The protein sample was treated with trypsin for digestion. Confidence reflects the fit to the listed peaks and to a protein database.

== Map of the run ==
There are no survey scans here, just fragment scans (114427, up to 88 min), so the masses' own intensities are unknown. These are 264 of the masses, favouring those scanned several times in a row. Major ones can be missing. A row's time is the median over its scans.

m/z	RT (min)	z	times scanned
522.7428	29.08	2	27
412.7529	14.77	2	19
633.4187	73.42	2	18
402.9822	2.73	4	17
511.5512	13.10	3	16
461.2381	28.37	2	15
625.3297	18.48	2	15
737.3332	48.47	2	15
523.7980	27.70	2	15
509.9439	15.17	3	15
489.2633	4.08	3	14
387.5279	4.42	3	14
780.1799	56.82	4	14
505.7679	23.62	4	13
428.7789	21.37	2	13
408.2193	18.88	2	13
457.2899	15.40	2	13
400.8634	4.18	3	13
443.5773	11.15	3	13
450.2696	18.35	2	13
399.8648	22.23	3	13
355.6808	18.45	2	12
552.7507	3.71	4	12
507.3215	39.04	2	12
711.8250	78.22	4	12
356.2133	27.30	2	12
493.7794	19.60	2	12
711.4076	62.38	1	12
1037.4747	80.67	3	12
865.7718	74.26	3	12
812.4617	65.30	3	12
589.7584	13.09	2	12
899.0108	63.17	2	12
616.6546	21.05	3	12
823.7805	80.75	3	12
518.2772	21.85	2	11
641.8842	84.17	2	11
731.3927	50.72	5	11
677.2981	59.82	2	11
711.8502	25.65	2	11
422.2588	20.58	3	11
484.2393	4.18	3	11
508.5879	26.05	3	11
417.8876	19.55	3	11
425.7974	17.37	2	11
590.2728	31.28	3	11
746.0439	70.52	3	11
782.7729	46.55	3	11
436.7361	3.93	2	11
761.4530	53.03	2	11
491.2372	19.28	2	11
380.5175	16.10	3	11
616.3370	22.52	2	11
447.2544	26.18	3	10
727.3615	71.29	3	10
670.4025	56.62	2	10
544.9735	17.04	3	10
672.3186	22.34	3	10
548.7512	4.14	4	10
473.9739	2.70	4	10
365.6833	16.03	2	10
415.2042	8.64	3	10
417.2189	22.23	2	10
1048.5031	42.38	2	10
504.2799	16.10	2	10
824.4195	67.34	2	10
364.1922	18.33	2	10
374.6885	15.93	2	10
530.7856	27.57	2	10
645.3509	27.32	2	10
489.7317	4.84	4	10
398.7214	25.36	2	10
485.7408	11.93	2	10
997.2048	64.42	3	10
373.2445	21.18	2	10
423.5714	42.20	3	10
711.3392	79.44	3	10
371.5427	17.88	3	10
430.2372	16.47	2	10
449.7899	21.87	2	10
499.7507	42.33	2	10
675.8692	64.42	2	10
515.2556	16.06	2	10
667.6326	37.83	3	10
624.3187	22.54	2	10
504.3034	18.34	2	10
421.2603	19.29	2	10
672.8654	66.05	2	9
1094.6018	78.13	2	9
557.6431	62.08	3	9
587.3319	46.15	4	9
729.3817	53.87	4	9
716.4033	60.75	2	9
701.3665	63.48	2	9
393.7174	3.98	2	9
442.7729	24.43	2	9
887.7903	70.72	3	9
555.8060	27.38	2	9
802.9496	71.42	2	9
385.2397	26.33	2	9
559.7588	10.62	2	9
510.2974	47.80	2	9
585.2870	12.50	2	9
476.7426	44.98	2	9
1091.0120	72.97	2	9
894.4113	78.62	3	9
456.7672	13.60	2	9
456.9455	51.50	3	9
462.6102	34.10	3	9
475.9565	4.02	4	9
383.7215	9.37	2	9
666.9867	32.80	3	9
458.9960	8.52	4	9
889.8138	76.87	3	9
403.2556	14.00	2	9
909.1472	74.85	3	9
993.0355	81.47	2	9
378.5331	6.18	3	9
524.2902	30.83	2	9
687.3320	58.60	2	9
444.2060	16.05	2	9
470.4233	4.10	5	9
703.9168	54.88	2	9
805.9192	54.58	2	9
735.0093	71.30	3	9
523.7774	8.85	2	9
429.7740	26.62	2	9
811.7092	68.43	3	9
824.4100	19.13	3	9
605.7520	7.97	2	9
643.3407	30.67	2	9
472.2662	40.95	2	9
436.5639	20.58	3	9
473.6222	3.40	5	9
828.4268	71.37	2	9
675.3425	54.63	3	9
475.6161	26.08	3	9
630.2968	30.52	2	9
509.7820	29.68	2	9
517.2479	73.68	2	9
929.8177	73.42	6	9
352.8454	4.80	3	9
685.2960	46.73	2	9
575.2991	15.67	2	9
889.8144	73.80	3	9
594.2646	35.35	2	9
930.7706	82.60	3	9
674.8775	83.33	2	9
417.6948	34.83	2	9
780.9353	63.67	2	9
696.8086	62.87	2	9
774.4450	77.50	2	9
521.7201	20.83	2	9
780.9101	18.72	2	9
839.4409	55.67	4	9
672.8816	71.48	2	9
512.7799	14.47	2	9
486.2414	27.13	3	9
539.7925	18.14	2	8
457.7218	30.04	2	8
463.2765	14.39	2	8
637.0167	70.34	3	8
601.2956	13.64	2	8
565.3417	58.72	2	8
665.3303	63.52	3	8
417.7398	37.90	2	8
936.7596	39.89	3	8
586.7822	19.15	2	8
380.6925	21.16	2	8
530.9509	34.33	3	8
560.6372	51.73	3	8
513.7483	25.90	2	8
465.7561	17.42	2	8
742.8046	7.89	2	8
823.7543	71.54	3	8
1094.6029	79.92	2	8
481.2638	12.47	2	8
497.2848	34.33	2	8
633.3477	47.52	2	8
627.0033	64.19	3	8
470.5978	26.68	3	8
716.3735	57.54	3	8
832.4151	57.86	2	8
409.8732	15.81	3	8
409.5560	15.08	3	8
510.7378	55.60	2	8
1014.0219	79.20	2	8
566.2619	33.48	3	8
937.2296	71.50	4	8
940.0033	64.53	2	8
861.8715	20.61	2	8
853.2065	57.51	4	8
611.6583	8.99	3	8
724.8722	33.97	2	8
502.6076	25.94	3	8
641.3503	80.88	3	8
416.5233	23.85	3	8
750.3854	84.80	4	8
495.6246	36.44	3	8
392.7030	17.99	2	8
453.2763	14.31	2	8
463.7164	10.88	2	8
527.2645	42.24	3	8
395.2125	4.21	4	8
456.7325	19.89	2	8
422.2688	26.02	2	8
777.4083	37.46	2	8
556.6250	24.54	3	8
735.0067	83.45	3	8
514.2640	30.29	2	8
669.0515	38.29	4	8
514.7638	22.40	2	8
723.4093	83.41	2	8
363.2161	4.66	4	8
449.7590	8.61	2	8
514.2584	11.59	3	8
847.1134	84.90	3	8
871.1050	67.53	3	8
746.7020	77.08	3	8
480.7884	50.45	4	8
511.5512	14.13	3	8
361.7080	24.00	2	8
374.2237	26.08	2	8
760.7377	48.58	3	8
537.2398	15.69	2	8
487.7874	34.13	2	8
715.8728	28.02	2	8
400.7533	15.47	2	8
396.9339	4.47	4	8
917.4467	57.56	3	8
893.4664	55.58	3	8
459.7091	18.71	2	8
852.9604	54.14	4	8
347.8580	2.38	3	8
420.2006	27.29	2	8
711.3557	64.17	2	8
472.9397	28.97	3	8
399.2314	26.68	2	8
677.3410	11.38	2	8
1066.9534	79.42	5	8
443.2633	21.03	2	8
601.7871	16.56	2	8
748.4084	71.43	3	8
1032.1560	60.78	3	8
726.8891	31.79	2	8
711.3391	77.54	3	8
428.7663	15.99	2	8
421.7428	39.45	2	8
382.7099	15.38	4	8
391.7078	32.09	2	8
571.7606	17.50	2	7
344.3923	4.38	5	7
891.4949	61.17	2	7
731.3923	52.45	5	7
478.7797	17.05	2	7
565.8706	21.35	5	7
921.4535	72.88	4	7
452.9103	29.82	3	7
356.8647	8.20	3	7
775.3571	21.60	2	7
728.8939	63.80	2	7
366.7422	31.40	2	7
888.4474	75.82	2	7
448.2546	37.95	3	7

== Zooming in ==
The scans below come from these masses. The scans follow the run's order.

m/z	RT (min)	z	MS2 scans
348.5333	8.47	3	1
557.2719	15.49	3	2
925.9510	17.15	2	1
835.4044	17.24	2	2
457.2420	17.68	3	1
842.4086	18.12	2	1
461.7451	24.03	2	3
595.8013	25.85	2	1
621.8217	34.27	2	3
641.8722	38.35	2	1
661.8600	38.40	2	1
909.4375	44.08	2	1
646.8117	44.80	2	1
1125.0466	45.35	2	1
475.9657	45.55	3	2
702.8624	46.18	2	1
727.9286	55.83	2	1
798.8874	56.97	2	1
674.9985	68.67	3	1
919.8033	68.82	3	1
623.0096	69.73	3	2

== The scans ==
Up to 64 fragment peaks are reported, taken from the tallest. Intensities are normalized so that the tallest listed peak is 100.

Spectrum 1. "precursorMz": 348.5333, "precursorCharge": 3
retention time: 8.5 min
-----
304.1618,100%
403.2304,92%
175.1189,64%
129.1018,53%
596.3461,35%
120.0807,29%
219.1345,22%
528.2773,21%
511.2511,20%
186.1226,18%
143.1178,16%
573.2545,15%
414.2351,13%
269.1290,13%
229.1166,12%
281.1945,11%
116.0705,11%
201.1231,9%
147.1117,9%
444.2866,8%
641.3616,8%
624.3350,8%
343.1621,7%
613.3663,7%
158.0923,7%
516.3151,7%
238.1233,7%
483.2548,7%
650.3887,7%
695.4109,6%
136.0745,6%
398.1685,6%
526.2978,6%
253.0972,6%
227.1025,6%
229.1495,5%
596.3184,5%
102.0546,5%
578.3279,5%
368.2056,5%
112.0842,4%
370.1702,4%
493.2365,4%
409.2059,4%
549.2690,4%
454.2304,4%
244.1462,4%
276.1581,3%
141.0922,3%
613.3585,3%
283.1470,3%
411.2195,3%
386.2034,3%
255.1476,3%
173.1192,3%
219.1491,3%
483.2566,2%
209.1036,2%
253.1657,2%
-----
Peak annotations: 102.0546: immonium E, 158.0923: y1-NH3, 175.1189: y1, 186.1226: b2, 201.1231: int. LD-CO, 229.1166: int. LD, 281.1945: b3-H2O, 304.1618: y2, 343.1621: int. LDN, 386.2034: y3-NH3, 403.2304: y3, 414.2351: b4, 511.2511: b5-NH3, 516.3151: y4, 528.2773: b5, 613.3663: a6, 624.3350: b6-NH3, 641.3616: b6
Putative peptide: GKLDNLVER (0.99)

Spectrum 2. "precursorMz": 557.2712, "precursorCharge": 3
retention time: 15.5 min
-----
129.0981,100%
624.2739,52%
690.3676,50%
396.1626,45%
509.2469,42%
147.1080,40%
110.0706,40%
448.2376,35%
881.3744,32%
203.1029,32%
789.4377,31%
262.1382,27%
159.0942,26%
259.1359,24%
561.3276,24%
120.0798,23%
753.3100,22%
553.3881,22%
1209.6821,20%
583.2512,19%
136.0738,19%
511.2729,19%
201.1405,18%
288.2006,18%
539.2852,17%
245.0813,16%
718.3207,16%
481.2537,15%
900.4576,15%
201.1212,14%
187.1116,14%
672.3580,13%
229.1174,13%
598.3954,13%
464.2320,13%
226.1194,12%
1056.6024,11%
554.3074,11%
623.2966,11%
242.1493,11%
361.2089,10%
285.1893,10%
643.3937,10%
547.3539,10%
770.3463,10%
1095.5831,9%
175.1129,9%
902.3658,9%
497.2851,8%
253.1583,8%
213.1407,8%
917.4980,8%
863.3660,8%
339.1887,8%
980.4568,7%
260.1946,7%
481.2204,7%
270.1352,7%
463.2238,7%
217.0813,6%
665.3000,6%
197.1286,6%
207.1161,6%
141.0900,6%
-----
Peak annotations: 110.0706: immonium H, 262.1382: y2, 361.2089: y3, 396.1626: b4, 448.2376: y4, 481.2537: a5, 509.2469: b5, 561.3276: y5, 624.2739: b6, 672.3580: y6-H2O, 690.3676: y6, 753.3100: b7, 789.4377: y7, 863.3660: b8-H2O, 881.3744: b8, 900.4576: y8-NH3, 917.4980: y8, 980.4568: b9
Putative peptide: HGSNIDEQVEISVDK (0.99)

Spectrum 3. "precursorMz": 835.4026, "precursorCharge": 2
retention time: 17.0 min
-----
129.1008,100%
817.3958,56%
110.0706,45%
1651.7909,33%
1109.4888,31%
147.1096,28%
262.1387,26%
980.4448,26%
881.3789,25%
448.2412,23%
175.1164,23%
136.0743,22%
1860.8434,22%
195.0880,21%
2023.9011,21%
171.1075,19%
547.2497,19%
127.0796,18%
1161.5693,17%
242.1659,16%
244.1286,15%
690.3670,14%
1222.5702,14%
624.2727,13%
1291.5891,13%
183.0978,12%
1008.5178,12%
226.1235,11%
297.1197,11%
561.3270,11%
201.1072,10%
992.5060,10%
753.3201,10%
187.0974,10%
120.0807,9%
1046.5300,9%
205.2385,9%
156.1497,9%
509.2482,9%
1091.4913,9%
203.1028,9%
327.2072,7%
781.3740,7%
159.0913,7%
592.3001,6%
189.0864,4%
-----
The same neutral mass as scan 2, in a different charge state. Shared peaks include scan 2's b6, b7, b8, b9, y2, y4, y5 and y6.
Peak annotations: 110.0706: immonium H, 129.1008: y1-H2O, 195.0880: b2, 244.1286: y2-H2O, 262.1387: y2, 448.2412: y4, 509.2482: b5, 561.3270: y5, 624.2727: b6, 690.3670: y6, 753.3201: b7, 881.3789: b8, 980.4448: b9, 1046.5300: y9, 1091.4913: b10-H2O, 1109.4888: b10, 1161.5693: y10, 1222.5702: b11, 1291.5891: b12-H2O
Putative peptide: HGSNIDEQVEISVDK (0.99)

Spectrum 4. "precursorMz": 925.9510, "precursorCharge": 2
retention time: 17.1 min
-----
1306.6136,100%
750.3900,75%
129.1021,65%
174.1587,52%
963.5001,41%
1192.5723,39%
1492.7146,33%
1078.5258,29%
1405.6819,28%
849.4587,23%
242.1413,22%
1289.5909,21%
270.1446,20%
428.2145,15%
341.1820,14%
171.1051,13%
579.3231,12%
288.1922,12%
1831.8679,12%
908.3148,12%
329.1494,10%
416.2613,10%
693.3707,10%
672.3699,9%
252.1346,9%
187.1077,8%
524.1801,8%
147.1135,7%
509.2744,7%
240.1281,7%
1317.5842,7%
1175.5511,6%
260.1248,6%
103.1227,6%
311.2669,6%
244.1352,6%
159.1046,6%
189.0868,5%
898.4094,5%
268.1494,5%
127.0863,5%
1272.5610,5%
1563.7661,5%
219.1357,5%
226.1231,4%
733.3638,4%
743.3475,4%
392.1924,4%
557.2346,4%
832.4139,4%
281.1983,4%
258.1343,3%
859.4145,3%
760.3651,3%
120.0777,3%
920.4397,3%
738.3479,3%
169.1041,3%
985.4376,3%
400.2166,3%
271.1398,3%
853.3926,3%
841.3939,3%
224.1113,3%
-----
Peak annotations: 187.1077: b2, 189.0868: int. ST, 260.1248: int. STA, 270.1446: b3-H2O, 271.1398: int. NVG, 341.1820: b4-H2O, 416.2613: y3, 428.2145: b5-H2O, 579.3231: y4, 693.3707: y5, 733.3638: y6-NH3, 738.3479: y13-NH3++, 750.3900: y6, 849.4587: y7, 963.5001: y8, 1078.5258: y9, 1175.5511: y10-NH3, 1192.5723: y10, 1289.5909: y11-NH3, 1306.6136: y11, 1405.6819: y12, 1492.7146: y13
Putative peptide: VSTASVNNDNVGNYQLR (0.99)

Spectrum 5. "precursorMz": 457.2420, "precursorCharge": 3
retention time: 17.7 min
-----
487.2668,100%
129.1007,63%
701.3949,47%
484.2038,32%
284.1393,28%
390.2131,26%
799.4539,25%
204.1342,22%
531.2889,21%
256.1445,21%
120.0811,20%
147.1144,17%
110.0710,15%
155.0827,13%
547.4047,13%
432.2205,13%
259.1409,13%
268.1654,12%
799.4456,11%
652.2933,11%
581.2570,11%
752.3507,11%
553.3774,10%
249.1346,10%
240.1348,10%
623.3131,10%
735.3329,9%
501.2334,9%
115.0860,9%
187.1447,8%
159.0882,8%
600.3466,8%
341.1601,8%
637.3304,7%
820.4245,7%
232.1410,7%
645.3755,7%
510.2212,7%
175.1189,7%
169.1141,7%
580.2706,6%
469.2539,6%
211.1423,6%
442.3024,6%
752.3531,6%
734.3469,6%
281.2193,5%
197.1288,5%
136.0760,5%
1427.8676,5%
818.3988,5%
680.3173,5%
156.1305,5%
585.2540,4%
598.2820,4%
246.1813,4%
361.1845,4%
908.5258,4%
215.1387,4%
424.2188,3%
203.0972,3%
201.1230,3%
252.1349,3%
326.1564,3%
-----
Peak annotations: 129.1007: y1-H2O, 147.1144: y1, 204.1342: y2, 326.1564: b6-H2O++, 341.1601: int. PWG, 390.2131: y3, 469.2539: y4-H2O, 484.2038: b4-NH3, 487.2668: y4, 501.2334: b4, 580.2706: b5-H2O, 581.2570: b5-NH3, 598.2820: b5, 600.3466: y5, 652.2933: b6-NH3, 701.3949: y6, 752.3531: b7-H2O
Putative peptide: QEKDPATLPWGK (0.99)

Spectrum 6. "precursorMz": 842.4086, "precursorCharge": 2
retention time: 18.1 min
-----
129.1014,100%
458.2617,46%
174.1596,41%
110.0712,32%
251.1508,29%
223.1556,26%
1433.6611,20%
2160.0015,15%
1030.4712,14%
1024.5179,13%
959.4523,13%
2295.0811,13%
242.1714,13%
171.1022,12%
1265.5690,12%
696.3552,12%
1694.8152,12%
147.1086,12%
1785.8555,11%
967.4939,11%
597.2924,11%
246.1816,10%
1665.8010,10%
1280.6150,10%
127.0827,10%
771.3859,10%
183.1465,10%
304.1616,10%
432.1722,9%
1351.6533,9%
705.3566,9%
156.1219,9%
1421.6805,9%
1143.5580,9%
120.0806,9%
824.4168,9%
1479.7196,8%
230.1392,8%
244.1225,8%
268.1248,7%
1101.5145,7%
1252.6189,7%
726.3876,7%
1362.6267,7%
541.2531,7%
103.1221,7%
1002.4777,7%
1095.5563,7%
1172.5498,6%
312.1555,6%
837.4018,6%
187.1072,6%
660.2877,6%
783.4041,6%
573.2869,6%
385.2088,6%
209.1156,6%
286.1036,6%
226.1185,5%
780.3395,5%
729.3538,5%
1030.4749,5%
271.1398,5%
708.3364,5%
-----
Peak annotations: 110.0712: immonium H, 223.1556: a2, 251.1508: b2, 541.2531: y5, 708.3364: b7, 959.4523: y9-NH3, 1002.4777: a10, 1030.4712: b10, 1143.5580: b11, 1252.6189: a12, 1280.6150: b12, 1351.6533: b13, 1362.6267: y13, 1433.6611: y14, 1479.7196: b15
Putative peptide: HLAGVDDQGHLHAAGW (0.90)

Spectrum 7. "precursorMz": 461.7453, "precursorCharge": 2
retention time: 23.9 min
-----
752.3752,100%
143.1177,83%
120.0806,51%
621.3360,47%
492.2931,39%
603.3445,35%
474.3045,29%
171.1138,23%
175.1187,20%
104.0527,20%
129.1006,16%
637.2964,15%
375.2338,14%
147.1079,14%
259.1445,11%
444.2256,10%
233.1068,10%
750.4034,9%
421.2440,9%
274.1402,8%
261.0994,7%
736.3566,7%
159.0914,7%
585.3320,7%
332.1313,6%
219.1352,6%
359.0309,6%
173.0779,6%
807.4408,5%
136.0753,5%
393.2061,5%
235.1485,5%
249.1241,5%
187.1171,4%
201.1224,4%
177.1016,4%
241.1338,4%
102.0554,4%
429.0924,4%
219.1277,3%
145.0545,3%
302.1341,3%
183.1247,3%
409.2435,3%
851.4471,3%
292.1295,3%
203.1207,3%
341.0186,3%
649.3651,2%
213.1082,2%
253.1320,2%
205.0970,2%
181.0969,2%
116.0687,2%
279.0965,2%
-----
Peak annotations: 102.0554: immonium E, 104.0527: immonium M, 120.0806: immonium F, 143.1177: a2, 171.1138: b2, 175.1187: y1, 492.2931: y4, 621.3360: y5, 752.3752: y6, 851.4471: y7
Putative peptide: AVMEAFVR (0.99)

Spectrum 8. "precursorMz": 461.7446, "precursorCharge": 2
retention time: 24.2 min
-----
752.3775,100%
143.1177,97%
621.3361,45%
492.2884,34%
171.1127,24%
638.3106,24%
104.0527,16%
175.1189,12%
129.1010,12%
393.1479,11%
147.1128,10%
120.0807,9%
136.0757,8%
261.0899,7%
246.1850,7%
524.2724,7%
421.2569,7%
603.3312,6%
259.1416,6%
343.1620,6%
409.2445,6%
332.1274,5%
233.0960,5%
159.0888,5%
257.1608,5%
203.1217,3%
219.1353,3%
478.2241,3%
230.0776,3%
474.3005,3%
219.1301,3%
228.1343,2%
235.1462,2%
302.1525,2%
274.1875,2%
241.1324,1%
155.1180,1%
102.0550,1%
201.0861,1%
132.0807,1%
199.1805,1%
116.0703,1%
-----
Same precursor as scan 7 and at about the same time. The peaks in common include that scan's b2, y1, y4, y5 and y6.
Peak annotations: 102.0550: immonium E, 104.0527: immonium M, 120.0807: immonium F, 143.1177: a2, 171.1127: b2, 175.1189: y1, 201.0861: int. EA, 233.0960: int. ME-CO, 257.1608: y2-NH3, 261.0899: int. ME, 274.1875: y2, 302.1525: b3, 332.1274: int. MEA, 421.2569: y3, 492.2884: y4, 603.3312: y5-H2O, 621.3361: y5, 752.3775: y6
Putative peptide: AVMEAFVR (0.99)

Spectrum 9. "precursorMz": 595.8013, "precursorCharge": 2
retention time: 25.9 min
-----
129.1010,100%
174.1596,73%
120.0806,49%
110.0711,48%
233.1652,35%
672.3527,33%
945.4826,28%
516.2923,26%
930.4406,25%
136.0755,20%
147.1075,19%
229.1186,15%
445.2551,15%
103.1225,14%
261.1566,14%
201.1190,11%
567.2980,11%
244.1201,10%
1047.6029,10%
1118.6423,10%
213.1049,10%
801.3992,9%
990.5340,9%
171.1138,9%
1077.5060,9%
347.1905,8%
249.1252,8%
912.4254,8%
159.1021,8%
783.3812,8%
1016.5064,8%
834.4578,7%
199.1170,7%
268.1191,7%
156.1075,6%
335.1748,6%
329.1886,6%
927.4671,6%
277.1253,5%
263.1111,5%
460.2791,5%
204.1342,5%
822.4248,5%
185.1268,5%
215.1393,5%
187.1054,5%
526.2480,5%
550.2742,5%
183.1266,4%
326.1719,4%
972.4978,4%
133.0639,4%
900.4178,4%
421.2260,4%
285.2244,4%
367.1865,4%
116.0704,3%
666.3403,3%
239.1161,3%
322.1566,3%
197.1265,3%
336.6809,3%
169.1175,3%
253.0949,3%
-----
Peak annotations: 120.0806: immonium F, 129.1010: y1-H2O, 233.1652: a2, 261.1566: b2, 326.1719: int. PDI, 336.6809: y6++, 347.1905: y3, 460.2791: y4, 526.2480: int. PDIAE, 672.3527: y6, 783.3812: y7-H2O, 801.3992: y7, 912.4254: y8-H2O, 930.4406: y8, 1077.5060: y9
Putative peptide: LFEEPDIAEK (0.99)

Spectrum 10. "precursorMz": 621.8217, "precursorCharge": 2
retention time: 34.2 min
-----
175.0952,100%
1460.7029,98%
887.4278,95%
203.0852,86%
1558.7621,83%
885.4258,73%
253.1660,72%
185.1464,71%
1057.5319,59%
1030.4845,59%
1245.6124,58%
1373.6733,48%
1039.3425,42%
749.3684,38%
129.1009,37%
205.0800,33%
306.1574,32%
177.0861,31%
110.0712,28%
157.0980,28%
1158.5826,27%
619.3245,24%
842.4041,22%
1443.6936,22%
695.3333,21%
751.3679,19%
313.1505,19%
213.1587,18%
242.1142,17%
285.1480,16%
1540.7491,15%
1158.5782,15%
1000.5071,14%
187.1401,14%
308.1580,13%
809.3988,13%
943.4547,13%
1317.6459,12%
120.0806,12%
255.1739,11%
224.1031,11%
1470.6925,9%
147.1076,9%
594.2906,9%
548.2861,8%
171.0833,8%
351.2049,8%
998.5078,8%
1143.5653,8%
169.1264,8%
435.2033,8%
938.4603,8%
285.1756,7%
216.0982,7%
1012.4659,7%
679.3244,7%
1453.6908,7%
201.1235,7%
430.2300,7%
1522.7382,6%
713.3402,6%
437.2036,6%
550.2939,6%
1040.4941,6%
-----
Peak annotations: 120.0806: immonium F, 129.1009: y1-H2O, 213.1587: b2, 351.2049: y3, 594.2906: y5, 695.3333: y6, 842.4041: y7, 943.4547: y8, 1012.4659: y9-H2O, 1030.4845: y9, 1143.5653: y10
Putative peptide: VLSTFTNEFGK (0.90)

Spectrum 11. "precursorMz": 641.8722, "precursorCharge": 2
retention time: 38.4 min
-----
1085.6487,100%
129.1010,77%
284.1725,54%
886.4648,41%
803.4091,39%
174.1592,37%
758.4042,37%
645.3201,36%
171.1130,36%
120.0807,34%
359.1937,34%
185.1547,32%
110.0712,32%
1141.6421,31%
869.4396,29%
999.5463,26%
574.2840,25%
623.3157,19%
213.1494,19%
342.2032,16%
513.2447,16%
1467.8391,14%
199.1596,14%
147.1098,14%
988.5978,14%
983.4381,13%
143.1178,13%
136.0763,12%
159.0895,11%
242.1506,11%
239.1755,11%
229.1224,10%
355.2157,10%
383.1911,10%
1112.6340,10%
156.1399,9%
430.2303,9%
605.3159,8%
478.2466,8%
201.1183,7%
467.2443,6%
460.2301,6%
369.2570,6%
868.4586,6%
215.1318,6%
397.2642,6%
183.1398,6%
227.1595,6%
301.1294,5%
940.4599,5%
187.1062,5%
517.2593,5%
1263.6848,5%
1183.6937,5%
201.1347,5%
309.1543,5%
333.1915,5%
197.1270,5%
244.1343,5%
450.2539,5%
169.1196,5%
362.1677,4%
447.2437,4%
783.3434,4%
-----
Peak annotations: 129.1010: y1-H2O, 143.1178: a2, 171.1130: b2, 242.1506: int. LAG, 359.1937: y3, 430.2303: y4, 517.2593: y5, 574.2840: y6, 645.3201: y7, 758.4042: y8, 868.4586: y9-H2O, 869.4396: y9-NH3, 886.4648: y9, 999.5463: y10, 1112.6340: y11
Putative peptide: VALIQLAGSAPDK (0.99)

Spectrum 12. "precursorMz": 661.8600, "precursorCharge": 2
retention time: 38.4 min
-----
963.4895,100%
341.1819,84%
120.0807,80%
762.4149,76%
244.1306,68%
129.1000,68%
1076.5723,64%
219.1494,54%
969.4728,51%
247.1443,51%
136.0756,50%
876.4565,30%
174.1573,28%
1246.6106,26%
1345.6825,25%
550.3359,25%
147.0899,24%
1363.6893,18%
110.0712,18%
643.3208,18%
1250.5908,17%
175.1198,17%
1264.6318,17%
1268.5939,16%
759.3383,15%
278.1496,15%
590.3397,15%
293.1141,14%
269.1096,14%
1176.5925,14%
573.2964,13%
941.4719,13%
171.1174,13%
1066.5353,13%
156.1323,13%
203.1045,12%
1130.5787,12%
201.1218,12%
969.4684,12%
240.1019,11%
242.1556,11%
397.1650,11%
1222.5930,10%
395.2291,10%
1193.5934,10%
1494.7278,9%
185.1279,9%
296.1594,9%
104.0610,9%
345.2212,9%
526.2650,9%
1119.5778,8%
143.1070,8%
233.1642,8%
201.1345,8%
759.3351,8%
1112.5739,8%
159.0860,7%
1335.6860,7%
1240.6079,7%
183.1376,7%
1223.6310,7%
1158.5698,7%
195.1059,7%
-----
Peak annotations: 120.0807: immonium F, 136.0756: immonium Y, 175.1198: y1, 219.1494: a2, 247.1443: b2, 550.3359: y4, 762.4149: y6, 876.4565: y7, 963.4895: y8, 1076.5723: y9, 1130.5787: b10-H2O, 1223.6310: y10
Putative peptide: VFISNPDLVYR (0.99)

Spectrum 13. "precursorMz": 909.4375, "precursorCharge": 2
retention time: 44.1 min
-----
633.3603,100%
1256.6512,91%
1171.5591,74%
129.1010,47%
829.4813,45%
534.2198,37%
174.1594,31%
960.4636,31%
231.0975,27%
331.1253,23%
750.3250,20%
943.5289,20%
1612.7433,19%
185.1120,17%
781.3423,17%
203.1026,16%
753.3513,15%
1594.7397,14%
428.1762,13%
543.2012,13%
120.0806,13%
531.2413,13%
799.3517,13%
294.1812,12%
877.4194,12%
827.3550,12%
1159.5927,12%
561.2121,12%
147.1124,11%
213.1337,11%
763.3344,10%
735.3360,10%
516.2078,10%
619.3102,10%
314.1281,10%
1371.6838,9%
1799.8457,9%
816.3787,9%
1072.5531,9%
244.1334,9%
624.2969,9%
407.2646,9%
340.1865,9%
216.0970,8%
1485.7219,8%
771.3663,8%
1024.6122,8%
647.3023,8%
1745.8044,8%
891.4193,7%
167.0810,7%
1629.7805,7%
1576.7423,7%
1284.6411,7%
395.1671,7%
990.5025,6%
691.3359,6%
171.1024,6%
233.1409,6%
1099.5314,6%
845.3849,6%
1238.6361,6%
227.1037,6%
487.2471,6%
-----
Peak annotations: 120.0806: immonium F, 129.1010: y1-H2O, 147.1124: y1, 203.1026: a2, 216.0970: int. TN, 227.1037: int. PE, 231.0975: b2, 294.1812: y2, 331.1253: int. TND, 340.1865: int. PEL, 407.2646: y3, 428.1762: b4-H2O, 543.2012: b5-H2O, 561.2121: b5, 624.2969: int. PSENPV, 633.3603: y5, 829.4813: y7, 943.5289: y8, 1159.5927: y10, 1238.6361: y11-H2O, 1256.6512: y11, 1371.6838: y12, 1485.7219: y13
Putative peptide: TETNDPSENPVPELFK at M+1 (0.99)

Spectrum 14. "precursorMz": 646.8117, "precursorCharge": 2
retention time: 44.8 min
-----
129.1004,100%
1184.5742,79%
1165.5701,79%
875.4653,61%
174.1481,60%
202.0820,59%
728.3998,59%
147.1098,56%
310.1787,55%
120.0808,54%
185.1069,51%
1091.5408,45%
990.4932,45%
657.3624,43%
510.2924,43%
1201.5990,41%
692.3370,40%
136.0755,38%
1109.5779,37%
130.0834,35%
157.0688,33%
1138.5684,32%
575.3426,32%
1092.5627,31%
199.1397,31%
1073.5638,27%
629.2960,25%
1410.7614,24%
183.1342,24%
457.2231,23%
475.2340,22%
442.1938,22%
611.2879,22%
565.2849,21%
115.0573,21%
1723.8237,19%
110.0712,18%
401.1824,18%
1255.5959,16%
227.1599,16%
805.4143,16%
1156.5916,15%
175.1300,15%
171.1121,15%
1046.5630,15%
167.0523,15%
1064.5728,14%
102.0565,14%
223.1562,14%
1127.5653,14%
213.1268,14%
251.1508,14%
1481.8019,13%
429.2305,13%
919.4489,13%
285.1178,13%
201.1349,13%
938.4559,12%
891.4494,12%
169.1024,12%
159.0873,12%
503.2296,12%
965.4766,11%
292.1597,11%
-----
Peak annotations: 120.0808: immonium F, 136.0755: immonium Y, 202.0820: b2, 285.1178: b3-H2O, 310.1787: y2, 429.2305: y7-H2O++, 510.2924: y4, 657.3624: y5, 728.3998: y6, 875.4653: y7, 990.4932: y8, 1091.5408: y9
Putative peptide: SNTDFAFSLYK (0.99)

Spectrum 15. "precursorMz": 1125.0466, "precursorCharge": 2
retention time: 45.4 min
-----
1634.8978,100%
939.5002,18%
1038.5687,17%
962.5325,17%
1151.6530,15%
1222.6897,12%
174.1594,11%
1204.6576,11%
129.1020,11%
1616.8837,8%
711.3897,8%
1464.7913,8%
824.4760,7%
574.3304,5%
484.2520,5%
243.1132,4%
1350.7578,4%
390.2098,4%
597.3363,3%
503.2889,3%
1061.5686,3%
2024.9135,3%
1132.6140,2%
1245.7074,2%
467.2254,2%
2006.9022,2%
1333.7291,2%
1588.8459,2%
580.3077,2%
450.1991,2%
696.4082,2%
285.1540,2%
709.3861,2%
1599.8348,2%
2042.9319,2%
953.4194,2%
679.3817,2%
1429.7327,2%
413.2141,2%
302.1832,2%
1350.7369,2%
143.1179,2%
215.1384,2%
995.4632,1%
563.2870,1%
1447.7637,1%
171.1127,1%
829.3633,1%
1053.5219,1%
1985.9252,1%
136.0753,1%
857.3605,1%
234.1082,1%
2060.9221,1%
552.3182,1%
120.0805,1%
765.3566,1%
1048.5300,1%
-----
Peak annotations: no ion series assigned
Putative peptide: unidentified

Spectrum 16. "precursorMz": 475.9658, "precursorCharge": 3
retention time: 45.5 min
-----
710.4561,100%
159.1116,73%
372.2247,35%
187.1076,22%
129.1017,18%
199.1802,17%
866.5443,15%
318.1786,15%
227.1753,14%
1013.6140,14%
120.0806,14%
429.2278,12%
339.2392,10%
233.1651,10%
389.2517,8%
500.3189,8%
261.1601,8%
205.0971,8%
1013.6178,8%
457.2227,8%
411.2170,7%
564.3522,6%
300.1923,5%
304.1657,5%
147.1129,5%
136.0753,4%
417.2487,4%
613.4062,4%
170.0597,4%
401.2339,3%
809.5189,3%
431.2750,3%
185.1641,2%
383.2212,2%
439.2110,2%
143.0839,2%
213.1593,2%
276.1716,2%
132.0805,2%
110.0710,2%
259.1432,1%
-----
Peak annotations: 120.0806: immonium F, 129.1017: y1-H2O, 147.1129: y1, 159.1116: a2, 185.1641: int. VI-CO, 187.1076: b2, 199.1802: int. IL-CO, 205.0971: int. FG, 213.1593: int. VI, 227.1753: int. IL, 233.1651: int. LF-CO, 261.1601: int. LF, 300.1923: b3, 304.1657: int. FGV, 318.1786: int. LFG, 339.2392: int. PLK, 372.2247: y4, 417.2487: int. LFGV, 500.3189: y5, 564.3522: int. PLKPGA, 613.4062: y6, 710.4561: y7, 809.5189: y8, 866.5443: y9, 1013.6140: y10
Putative peptide: SVILFGVPLKPGAK (0.99)

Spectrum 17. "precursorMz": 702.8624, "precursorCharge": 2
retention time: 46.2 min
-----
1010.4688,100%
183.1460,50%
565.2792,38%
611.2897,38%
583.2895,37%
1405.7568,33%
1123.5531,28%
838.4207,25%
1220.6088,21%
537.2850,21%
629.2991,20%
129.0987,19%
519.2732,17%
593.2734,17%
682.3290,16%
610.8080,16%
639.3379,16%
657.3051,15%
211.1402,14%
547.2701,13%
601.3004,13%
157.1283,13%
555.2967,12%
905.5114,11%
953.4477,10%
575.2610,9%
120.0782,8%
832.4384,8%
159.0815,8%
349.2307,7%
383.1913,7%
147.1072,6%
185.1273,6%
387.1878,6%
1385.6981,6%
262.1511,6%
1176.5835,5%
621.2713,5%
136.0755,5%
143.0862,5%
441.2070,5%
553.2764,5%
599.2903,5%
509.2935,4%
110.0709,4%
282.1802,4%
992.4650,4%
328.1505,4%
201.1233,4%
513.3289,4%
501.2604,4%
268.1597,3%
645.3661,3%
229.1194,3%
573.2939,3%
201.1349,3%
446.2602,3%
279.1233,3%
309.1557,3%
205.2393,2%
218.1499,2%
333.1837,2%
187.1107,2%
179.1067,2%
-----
Peak annotations: 136.0755: immonium Y, 185.1273: b2, 262.1511: y2, 282.1802: b3, 333.1837: y3, 383.1913: int. PIGD, 501.2604: y4-H2O, 519.2732: y4, 553.2764: y10-H2O++, 610.8080: y11++, 682.3290: y5, 838.4207: y7, 953.4477: y8, 992.4650: y9-H2O, 1010.4688: y9, 1123.5531: y10, 1220.6088: y11
Putative peptide: ALPIGDGVYWASR (0.90)

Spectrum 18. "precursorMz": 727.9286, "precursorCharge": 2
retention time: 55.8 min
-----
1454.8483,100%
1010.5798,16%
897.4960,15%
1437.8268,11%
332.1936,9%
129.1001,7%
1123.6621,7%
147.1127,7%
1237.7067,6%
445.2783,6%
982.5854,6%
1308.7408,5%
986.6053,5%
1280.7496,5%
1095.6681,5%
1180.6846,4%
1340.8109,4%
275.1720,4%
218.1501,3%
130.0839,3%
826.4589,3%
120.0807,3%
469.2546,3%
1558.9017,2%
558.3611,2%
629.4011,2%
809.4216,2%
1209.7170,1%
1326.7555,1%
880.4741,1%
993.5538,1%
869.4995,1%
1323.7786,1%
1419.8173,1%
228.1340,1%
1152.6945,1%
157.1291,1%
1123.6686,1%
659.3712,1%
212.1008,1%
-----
Peak annotations: 120.0807: immonium F, 147.1127: y1, 212.1008: b2, 218.1501: y2, 228.1340: int. LGG, 275.1720: y3, 332.1936: y4, 445.2783: y5, 469.2546: b4, 558.3611: y6, 629.4011: y7, 826.4589: b7, 869.4995: a8, 880.4741: b8-NH3, 897.4960: b8, 982.5854: a9, 986.6053: y10, 993.5538: b9-NH3, 1010.5798: b9, 1095.6681: a10, 1123.6621: b10, 1152.6945: a11, 1180.6846: b11, 1209.7170: a12, 1237.7067: b12, 1280.7496: a13, 1308.7408: b13, 1323.7786: y13-NH3, 1340.8109: y13, 1454.8483: parent
Putative peptide: NPTRPFLAILGGAK (0.99)

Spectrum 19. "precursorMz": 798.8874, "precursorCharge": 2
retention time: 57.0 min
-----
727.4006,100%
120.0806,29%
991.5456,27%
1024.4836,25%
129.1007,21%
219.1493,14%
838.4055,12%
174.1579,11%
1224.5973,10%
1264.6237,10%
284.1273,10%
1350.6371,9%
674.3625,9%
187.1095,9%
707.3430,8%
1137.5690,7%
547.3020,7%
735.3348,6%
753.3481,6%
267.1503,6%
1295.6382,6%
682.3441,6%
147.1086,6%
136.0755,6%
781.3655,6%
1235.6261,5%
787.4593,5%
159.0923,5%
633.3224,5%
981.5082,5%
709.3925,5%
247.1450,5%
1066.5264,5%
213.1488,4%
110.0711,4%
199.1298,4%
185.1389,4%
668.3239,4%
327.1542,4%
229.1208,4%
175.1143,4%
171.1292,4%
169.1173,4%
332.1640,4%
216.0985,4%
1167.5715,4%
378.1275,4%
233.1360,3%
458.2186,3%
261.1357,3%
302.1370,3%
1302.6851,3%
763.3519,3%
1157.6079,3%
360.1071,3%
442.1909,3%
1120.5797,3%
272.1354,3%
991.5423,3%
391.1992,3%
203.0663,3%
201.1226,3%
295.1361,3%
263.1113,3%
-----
Peak annotations: 136.0755: immonium Y, 159.0923: immonium W, 203.0663: b2, 284.1273: b3-H2O, 302.1370: b3, 442.1909: b5-H2O, 838.4055: y7, 1024.4836: y8, 1137.5690: y9, 1224.5973: y10, 1295.6382: y11
Putative peptide: DSVASIWYSINGER (0.90)

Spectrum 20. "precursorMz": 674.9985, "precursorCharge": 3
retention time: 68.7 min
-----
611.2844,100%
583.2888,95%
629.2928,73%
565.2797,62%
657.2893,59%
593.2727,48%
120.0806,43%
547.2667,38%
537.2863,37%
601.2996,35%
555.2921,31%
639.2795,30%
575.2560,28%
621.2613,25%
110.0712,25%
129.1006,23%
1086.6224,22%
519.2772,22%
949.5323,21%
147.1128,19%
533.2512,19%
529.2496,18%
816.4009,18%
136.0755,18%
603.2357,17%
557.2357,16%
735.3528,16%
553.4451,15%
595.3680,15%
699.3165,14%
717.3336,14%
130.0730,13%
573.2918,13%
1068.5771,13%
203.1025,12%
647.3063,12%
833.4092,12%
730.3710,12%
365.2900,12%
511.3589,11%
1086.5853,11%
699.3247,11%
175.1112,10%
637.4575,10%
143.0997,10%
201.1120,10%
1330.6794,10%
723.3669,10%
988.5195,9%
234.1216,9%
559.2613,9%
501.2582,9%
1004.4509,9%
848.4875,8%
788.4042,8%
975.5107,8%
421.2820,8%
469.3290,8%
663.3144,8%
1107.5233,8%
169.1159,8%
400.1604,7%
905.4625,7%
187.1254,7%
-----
Peak annotations: 120.0806: immonium F, 136.0755: immonium Y, 147.1128: y1, 533.2512: b4, 559.2613: b10++, 699.3247: b6-H2O, 717.3336: b6, 788.4042: a7, 816.4009: b7, 905.4625: y7, 1107.5233: y9
Putative peptide: RFDNPSVVSDFYLMFGK at M+1 (0.70)

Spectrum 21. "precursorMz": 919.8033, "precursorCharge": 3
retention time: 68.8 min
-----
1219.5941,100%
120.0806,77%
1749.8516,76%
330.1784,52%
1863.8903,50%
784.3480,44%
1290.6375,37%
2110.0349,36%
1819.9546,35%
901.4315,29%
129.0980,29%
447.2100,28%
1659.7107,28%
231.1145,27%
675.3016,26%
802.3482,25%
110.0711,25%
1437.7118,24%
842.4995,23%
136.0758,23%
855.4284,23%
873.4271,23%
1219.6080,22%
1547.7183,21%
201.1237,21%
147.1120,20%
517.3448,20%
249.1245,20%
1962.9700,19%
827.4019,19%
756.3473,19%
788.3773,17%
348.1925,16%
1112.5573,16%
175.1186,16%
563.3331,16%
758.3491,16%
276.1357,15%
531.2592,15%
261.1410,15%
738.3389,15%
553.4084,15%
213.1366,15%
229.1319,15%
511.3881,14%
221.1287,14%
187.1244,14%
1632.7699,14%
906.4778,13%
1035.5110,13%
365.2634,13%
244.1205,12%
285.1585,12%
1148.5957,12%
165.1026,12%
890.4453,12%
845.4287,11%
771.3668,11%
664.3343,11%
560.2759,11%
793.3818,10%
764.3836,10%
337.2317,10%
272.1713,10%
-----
Peak annotations: 120.0806: immonium F, 136.0758: immonium Y, 175.1186: y1, 201.1237: int. TV, 221.1287: a2, 231.1145: b2-H2O, 249.1245: b2, 272.1713: y2, 276.1357: int. QF, 330.1784: b3-H2O, 348.1925: b3, 531.2592: int. PSQFA, 563.3331: y4, 906.4778: y7, 1035.5110: y8, 1219.5941: y10, 1290.6375: y11, 1437.7118: y12, 1749.8516: y15, 1863.8903: y16, 1962.9700: y17, 2110.0349: y18
Putative peptide: FTVVSIFVNPSQFAPSEDLDKYPR at M+1 (0.98)

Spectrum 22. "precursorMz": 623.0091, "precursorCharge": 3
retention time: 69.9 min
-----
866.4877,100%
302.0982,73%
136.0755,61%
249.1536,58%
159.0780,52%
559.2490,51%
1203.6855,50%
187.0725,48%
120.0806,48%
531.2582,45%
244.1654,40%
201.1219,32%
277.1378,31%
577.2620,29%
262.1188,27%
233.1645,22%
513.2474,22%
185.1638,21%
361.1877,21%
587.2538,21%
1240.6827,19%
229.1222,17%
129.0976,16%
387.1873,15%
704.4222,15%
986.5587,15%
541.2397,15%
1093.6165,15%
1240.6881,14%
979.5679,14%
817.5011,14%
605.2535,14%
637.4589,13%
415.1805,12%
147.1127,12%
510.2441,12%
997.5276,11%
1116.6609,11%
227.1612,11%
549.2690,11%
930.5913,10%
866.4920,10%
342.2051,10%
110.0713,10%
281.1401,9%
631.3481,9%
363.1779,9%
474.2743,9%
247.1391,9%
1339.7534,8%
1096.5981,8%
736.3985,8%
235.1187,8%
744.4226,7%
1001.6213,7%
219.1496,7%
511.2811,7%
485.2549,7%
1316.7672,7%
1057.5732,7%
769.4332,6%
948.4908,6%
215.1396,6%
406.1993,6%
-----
Peak annotations: 110.0713: immonium H, 120.0806: immonium F, 147.1127: y1, 159.0780: a2, 187.0725: b2, 244.1654: y2, 302.0982: b3, 342.2051: int. DIL, 361.1877: int. VFN, 363.1779: int. PHQ, 387.1873: a4, 415.1805: b4, 474.2743: int. LVFN, 510.2441: int. PHQF, 769.4332: y6, 866.4877: y7, 979.5679: y8, 1093.6165: y9, 1240.6827: y10, 1339.7534: y11
Putative peptide: DADILVFNIPHQFLPK (0.99)

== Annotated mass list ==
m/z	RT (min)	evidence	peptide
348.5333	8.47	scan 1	GKLDNLVER
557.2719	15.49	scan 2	HGSNIDEQVEISVDK
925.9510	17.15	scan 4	VSTASVNNDNVGNYQLR
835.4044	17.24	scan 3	HGSNIDEQVEISVDK
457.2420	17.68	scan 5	QEKDPATLPWGK
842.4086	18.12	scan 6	HLAGVDDQGHLHAAGW
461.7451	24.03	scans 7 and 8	AVMEAFVR
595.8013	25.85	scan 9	LFEEPDIAEK
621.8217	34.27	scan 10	VLSTFTNEFGK
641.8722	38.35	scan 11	VALIQLAGSAPDK
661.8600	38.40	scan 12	VFISNPDLVYR
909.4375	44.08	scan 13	TETNDPSENPVPELFK at M+1
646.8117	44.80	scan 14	SNTDFAFSLYK
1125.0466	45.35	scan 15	unknown
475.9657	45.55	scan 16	SVILFGVPLKPGAK
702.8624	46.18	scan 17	ALPIGDGVYWASR
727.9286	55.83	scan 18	NPTRPFLAILGGAK
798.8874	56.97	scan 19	DSVASIWYSINGER
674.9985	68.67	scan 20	RFDNPSVVSDFYLMFGK at M+1 (uncertain)
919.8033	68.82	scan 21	FTVVSIFVNPSQFAPSEDLDKYPR at M+1
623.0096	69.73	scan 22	DADILVFNIPHQFLPK